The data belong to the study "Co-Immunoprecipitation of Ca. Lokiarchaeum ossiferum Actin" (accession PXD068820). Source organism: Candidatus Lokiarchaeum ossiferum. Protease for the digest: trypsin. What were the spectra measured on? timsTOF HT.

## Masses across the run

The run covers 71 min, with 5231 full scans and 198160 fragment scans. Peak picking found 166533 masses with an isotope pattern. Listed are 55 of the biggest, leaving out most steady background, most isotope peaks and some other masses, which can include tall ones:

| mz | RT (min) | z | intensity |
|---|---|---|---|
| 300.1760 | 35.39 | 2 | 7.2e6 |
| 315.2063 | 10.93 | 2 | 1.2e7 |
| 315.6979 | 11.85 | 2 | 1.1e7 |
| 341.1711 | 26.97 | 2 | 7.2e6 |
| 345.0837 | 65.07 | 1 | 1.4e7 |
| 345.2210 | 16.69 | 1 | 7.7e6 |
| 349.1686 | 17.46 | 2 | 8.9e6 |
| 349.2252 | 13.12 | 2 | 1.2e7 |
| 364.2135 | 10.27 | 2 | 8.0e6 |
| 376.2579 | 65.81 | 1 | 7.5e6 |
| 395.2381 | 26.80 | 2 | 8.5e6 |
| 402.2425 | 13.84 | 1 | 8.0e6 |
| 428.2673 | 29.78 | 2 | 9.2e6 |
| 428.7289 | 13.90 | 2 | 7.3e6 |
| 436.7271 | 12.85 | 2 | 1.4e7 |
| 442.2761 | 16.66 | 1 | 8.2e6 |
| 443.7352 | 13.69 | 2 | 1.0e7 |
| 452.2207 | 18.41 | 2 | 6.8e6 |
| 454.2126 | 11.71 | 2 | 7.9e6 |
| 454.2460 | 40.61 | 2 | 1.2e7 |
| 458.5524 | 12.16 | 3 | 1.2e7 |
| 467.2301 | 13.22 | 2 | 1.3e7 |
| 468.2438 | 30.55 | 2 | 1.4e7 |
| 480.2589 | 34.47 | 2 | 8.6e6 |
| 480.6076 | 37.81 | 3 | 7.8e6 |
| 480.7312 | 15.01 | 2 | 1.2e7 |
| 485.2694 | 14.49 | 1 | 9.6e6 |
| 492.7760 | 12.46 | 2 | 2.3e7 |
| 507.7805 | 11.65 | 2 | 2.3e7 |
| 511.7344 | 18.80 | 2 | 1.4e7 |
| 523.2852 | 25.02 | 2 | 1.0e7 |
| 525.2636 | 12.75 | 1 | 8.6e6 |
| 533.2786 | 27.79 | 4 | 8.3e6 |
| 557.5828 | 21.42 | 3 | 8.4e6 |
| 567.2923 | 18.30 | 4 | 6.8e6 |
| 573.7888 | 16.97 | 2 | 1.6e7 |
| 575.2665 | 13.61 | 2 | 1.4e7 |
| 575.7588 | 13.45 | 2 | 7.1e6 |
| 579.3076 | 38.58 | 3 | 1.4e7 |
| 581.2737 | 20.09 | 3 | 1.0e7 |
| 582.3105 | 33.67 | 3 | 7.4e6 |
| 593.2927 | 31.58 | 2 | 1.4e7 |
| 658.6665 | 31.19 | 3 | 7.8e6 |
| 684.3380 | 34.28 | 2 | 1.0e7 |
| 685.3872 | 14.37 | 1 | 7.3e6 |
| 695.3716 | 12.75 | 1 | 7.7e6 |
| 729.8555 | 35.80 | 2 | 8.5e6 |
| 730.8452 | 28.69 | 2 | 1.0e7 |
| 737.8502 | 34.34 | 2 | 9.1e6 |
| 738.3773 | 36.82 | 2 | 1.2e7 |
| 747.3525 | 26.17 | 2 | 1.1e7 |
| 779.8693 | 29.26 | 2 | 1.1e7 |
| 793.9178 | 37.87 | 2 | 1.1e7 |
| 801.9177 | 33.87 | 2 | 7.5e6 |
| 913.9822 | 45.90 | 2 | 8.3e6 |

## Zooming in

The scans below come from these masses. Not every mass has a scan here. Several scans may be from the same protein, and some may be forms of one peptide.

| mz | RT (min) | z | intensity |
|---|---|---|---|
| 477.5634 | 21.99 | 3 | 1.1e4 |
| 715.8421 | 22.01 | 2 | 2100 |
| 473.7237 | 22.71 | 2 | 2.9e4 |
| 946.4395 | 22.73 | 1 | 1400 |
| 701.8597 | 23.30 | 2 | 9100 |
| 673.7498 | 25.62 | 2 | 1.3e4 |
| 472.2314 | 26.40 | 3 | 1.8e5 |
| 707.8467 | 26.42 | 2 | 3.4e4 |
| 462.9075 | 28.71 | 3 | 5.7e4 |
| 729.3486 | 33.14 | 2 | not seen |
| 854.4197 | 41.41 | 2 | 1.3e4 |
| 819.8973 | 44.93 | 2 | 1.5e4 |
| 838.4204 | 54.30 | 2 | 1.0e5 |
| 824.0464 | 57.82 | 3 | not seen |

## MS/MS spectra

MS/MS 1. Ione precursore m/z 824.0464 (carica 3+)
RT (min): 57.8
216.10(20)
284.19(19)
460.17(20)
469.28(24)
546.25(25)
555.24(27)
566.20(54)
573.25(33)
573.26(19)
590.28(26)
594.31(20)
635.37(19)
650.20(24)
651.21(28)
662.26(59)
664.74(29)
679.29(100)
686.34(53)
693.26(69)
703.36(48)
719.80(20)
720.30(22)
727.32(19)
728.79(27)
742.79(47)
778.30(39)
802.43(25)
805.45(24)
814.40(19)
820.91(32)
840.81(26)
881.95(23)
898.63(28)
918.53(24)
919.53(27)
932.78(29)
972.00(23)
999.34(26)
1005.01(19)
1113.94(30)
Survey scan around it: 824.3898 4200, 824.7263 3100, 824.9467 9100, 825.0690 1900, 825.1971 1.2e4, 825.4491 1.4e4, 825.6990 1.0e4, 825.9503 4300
Annotation: 566.20 = b5, 573.25 = y5-NH3, 590.28 = y5, 662.26 = b6-NH3, 679.29 = b6, 686.34 = y6-NH3, 703.36 = y6, 802.43 = y7, 999.34 = b8
Peptide call: YGC[Carbamidomethyl]ANLC[Carbamidomethyl]C[Carbamidomethyl]GSGQGVALVIENTNL [0.90]

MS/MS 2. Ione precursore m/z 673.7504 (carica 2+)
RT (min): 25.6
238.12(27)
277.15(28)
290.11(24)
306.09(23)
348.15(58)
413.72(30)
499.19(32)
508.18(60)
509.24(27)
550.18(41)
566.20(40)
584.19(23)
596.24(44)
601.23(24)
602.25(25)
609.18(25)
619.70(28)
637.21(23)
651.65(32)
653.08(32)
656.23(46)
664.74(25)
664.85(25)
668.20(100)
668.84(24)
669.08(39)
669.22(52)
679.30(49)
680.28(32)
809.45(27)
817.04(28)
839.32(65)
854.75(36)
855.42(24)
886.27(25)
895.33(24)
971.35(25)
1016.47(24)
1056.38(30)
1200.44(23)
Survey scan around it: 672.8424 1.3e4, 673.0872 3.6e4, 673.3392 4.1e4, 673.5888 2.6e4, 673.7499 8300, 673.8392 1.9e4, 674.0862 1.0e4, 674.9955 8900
Annotation: 348.15 = y4, 508.18 = y5, 566.20 = b5, 664.74 = precursor-H2O^2, 668.20 = y6, 679.30 = b6, 839.32 = b7, 895.33 = y8, 1056.38 = b9, 1200.44 = b11
Peptide call: YGC[Carbamidomethyl]ANLC[Carbamidomethyl]C[Carbamidomethyl]GSGQ [0.99]

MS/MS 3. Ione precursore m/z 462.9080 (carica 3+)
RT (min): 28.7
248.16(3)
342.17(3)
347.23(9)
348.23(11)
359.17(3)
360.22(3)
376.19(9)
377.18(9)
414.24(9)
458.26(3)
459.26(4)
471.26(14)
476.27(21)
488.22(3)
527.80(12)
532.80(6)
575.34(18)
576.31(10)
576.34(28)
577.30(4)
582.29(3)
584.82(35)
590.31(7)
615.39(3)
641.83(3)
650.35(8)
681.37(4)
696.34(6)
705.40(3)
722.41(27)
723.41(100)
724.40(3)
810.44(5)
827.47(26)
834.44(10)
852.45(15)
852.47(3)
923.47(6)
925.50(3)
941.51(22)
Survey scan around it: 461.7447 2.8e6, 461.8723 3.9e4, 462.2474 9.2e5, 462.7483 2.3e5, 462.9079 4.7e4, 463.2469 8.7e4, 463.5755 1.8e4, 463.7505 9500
Annotation: 342.17 = NIN internal, 359.17 = MNI internal, 360.22 = y3, 414.24 = y7^2, 471.26 = y8^2, 527.80 = y9^2, 576.31 = y10-NH3^2, 584.82 = y10^2, 615.39 = y5, 641.83 = y11-NH3^2, 650.35 = y11^2, 681.37 = PDRVNV internal, 810.44 = y7-NH3, 827.47 = y7, 941.51 = y8
Peptide call: SMNINPDRVNVK [0.99]

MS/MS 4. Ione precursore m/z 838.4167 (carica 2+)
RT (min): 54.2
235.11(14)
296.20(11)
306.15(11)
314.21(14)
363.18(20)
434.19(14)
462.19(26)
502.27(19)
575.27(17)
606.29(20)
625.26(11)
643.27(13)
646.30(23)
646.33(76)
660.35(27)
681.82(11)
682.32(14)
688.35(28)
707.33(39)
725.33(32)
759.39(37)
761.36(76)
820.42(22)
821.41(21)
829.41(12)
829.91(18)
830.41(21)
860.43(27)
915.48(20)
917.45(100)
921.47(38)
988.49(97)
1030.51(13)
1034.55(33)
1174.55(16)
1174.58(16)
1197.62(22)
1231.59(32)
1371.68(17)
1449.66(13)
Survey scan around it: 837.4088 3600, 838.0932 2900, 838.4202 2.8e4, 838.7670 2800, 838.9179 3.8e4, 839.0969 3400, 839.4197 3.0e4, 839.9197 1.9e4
Annotation: 296.20 = b3-H2O, 314.21 = b3, 363.18 = y3, 502.27 = b5, 646.33 = y6, 660.35 = a6, 681.82 = y13^2, 682.32 = y13^2 13C, 688.35 = b6, 725.33 = y14^2, 759.39 = b7, 761.36 = y7, 829.41 = precursor-H2O^2, 829.91 = precursor-NH3^2, 830.41 = precursor-NH3^2 13C, 860.43 = y8, 915.48 = b9, 917.45 = y9, 988.49 = y10, 1030.51 = b10, 1174.58 = y11, 1231.59 = y12, 1449.66 = y14
Peptide call: IISMGWAGVDPSVMGR [0.99]

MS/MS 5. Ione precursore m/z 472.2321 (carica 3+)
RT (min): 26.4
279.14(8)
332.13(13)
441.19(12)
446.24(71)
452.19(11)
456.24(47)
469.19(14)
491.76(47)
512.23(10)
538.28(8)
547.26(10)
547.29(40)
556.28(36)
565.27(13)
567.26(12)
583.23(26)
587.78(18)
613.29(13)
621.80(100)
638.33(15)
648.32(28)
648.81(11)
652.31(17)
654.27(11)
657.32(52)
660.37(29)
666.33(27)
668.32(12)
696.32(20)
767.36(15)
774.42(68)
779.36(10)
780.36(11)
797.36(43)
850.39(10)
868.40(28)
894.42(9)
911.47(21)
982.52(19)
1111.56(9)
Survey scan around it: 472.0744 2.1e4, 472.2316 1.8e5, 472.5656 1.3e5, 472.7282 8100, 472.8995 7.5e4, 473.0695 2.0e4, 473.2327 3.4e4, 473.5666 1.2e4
Annotation: 332.13 = AME internal, 446.24 = y4, 452.19 = EAHN internal, 456.24 = y8^2, 469.19 = MEAH internal, 491.76 = y9^2, 547.29 = y5, 556.28 = y10^2, 613.29 = y11-NH3^2, 621.80 = y11^2, 648.32 = y12-H2O^2, 648.81 = y12-NH3^2, 657.32 = y12^2, 660.37 = y6, 774.42 = y7, 850.39 = b8-H2O, 868.40 = b8, 911.47 = y8, 982.52 = y9, 1111.56 = y10
Peptide call: TAMEAHNITPMAK [0.99]

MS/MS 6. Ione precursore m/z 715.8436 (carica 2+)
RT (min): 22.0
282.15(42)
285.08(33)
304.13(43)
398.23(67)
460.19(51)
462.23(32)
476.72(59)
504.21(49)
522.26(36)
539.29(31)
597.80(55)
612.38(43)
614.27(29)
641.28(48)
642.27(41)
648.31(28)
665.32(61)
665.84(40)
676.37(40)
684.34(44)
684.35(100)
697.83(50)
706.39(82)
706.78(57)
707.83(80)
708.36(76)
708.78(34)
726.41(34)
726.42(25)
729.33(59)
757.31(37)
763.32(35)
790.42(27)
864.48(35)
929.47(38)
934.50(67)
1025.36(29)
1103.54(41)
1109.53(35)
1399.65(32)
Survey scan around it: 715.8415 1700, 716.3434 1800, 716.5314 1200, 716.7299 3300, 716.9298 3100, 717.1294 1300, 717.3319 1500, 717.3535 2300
Compared with scan 5, the neutral mass is about 16.00 Da heavier. Moved by the same mass, divided by the ion's charge: scan 5's y6 to 676.37, y7 to 790.42, y12^2 to 665.32.
Annotation: 304.13 = b3, 476.72 = b9-NH3^2, 504.21 = b5, 641.28 = b6, 665.32 = y12^2, 676.37 = y6, 726.41 = y7-CH4SO, 790.42 = y7, 1109.53 = y10-H2O
Peptide call: TAMEAHNITPM[Oxidation]AK [0.90]

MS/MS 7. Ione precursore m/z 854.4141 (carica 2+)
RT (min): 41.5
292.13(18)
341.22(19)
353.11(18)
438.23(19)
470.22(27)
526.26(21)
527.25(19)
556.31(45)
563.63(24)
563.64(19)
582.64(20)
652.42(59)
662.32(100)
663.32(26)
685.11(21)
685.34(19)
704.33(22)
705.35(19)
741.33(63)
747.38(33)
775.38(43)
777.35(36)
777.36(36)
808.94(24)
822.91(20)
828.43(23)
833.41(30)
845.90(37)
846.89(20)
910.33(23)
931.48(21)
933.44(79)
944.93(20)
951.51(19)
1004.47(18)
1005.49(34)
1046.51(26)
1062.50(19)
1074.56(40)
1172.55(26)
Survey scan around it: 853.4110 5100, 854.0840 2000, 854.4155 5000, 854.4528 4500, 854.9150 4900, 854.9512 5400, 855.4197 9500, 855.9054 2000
Annotation: 662.32 = y6, 704.33 = b6, 741.33 = y14^2, 775.38 = b7, 777.36 = y7, 845.90 = precursor-NH3^2, 931.48 = b9, 933.44 = y9, 1004.47 = y10, 1046.51 = b10, 1172.55 = y11-H2O
Peptide call: IISM[Oxidation]GWAGVDPSVM[Oxidation]GR [0.90]

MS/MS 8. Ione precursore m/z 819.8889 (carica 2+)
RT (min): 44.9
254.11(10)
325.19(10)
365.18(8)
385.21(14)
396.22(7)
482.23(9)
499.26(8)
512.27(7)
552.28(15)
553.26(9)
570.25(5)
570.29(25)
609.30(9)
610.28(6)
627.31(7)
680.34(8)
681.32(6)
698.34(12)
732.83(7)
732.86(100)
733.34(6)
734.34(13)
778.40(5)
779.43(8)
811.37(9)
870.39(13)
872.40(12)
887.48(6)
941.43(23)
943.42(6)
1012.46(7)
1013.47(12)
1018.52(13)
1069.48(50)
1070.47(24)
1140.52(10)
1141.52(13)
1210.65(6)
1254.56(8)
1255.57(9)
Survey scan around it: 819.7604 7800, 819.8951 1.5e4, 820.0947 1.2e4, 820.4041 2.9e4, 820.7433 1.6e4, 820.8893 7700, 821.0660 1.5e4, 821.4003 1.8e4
Annotation: 254.11 = b3-H2O, 325.19 = PLN internal, 365.18 = y3, 385.21 = b4, 482.23 = b5-NH3, 499.26 = b5, 552.28 = b6-H2O, 553.26 = b6-NH3, 570.29 = b6, 609.30 = y5, 610.28 = b7-NH3, 627.31 = b7, 680.34 = b8-H2O, 681.32 = b8-NH3, 698.34 = b8, 732.86 = y14^2, 811.37 = precursor-NH3^2, 870.39 = y7, 941.43 = y8, 1012.46 = y9, 1069.48 = y10, 1140.52 = y11, 1141.52 = y11 13C, 1254.56 = y12, 1255.57 = y12 13C
Peptide call: SSPLNAGAATC[Carbamidomethyl]MLMSK [0.99]

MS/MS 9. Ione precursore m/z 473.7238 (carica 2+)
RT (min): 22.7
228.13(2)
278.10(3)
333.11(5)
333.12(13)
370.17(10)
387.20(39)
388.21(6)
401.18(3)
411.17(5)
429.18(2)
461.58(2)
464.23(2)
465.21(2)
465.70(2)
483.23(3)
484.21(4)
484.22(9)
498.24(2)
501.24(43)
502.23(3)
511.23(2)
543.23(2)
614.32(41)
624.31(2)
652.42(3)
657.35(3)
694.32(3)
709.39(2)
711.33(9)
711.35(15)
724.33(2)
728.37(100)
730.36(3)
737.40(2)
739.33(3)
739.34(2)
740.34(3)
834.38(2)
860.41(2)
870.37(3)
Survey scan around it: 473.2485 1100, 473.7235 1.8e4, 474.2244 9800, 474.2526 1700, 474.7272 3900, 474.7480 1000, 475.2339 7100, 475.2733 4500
Annotation: 333.12 = b3, 370.17 = y3-NH3, 387.20 = y3, 429.18 = b4-NH3, 465.21 = precursor-NH3^2, 483.23 = y4-H2O, 484.22 = y4-NH3, 501.24 = y4, 543.23 = b5-NH3, 614.32 = y5, 728.37 = y6
Peptide call: SMNINPDR [0.99]

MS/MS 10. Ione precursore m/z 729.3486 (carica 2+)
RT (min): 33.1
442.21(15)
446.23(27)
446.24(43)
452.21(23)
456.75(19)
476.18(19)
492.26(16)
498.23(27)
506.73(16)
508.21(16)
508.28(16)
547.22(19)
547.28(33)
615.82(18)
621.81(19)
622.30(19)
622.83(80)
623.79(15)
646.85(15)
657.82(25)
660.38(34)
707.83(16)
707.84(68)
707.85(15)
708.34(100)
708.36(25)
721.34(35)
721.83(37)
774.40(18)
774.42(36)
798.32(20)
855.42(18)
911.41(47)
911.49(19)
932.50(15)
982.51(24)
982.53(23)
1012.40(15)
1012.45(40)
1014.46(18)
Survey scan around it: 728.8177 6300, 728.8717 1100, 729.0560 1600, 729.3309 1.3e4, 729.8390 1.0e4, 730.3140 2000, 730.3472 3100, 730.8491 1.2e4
Compared with scan 5, the neutral mass is about 43.01 Da heavier. Recurring here: scan 5's y4, y6, y7, y8, y9 and y11^2. Shifted by that mass: scan 5's b8 to 911.41.
Annotation: 446.24 = y4, 476.18 = b4, 506.73 = b9^2, 547.22 = b5, 547.28 = y10-H2O^2, 621.81 = y11^2, 660.38 = y6, 774.42 = y7, 798.32 = b7, 911.41 = b8, 911.49 = y8, 982.51 = y9, 1012.45 = b9
Peptide call: [Carbamyl]-TAMEAHNITPMAK [0.85]

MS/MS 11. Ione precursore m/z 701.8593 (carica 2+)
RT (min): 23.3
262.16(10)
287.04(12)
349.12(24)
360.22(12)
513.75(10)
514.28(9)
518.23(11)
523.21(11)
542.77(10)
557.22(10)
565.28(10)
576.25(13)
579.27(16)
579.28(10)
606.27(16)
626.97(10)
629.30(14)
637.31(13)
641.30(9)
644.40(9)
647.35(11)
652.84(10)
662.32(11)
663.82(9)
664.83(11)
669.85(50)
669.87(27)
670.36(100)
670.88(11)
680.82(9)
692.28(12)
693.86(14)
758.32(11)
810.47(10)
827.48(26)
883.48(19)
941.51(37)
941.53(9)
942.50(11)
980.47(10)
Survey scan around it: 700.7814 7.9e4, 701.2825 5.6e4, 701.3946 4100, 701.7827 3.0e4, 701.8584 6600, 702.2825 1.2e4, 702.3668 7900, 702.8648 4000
Against scan 3, the neutral mass is about 16.00 Da heavier. Shared peaks include that scan's y3, y7 and y8.
Annotation: 349.12 = b3, 360.22 = y3, 576.25 = b5, 579.27 = b10^2, 827.48 = y7, 941.51 = y8
Peptide call: SM[Oxidation]NINPDRVNVK [0.90]

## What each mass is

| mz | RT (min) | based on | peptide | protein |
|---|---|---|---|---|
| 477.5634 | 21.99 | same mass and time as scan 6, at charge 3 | TAMEAHNITPM[Oxidation]AK | 3-ketoacyl-CoA thiolase (A0ABY6HRC0) |
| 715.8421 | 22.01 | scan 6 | TAMEAHNITPM[Oxidation]AK | 3-ketoacyl-CoA thiolase (A0ABY6HRC0) |
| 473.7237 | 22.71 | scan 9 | SMNINPDR | 3-ketoacyl-CoA thiolase (A0ABY6HRC0) |
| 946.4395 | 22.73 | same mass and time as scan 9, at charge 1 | SMNINPDR | 3-ketoacyl-CoA thiolase (A0ABY6HRC0) |
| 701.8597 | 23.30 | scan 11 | SM[Oxidation]NINPDRVNVK | 3-ketoacyl-CoA thiolase (A0ABY6HRC0) |
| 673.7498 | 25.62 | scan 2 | YGC[Carbamidomethyl]ANLC[Carbamidomethyl]C[Carbamidomethyl]GSGQ | 3-ketoacyl-CoA thiolase (A0ABY6HRC0) |
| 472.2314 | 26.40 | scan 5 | TAMEAHNITPMAK | 3-ketoacyl-CoA thiolase (A0ABY6HRC0) |
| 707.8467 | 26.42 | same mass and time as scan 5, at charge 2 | TAMEAHNITPMAK | 3-ketoacyl-CoA thiolase (A0ABY6HRC0) |
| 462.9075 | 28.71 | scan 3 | SMNINPDRVNVK | 3-ketoacyl-CoA thiolase (A0ABY6HRC0) |
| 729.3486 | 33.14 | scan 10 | [Carbamyl]-TAMEAHNITPMAK | 3-ketoacyl-CoA thiolase (A0ABY6HRC0) |
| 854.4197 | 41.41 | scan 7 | IISM[Oxidation]GWAGVDPSVM[Oxidation]GR | 3-ketoacyl-CoA thiolase (A0ABY6HRC0) |
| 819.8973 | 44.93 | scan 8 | SSPLNAGAATC[Carbamidomethyl]MLMSK | 3-ketoacyl-CoA thiolase (A0ABY6HRC0) |
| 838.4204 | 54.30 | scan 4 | IISMGWAGVDPSVMGR | 3-ketoacyl-CoA thiolase (A0ABY6HRC0) |
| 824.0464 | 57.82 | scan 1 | YGC[Carbamidomethyl]ANLC[Carbamidomethyl]C[Carbamidomethyl]GSGQGVALVIENTNL | 3-ketoacyl-CoA thiolase (A0ABY6HRC0) |

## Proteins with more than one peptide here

- Scans 1, 2, 3, 4, 5, 6, 7, 8, 9, 10 and 11: 7 peptides of 3-ketoacyl-CoA thiolase (NEF87_001314, A0ABY6HRC0). These scans cover residues 289-333, 372-383 and 415-437 of its 437 residues.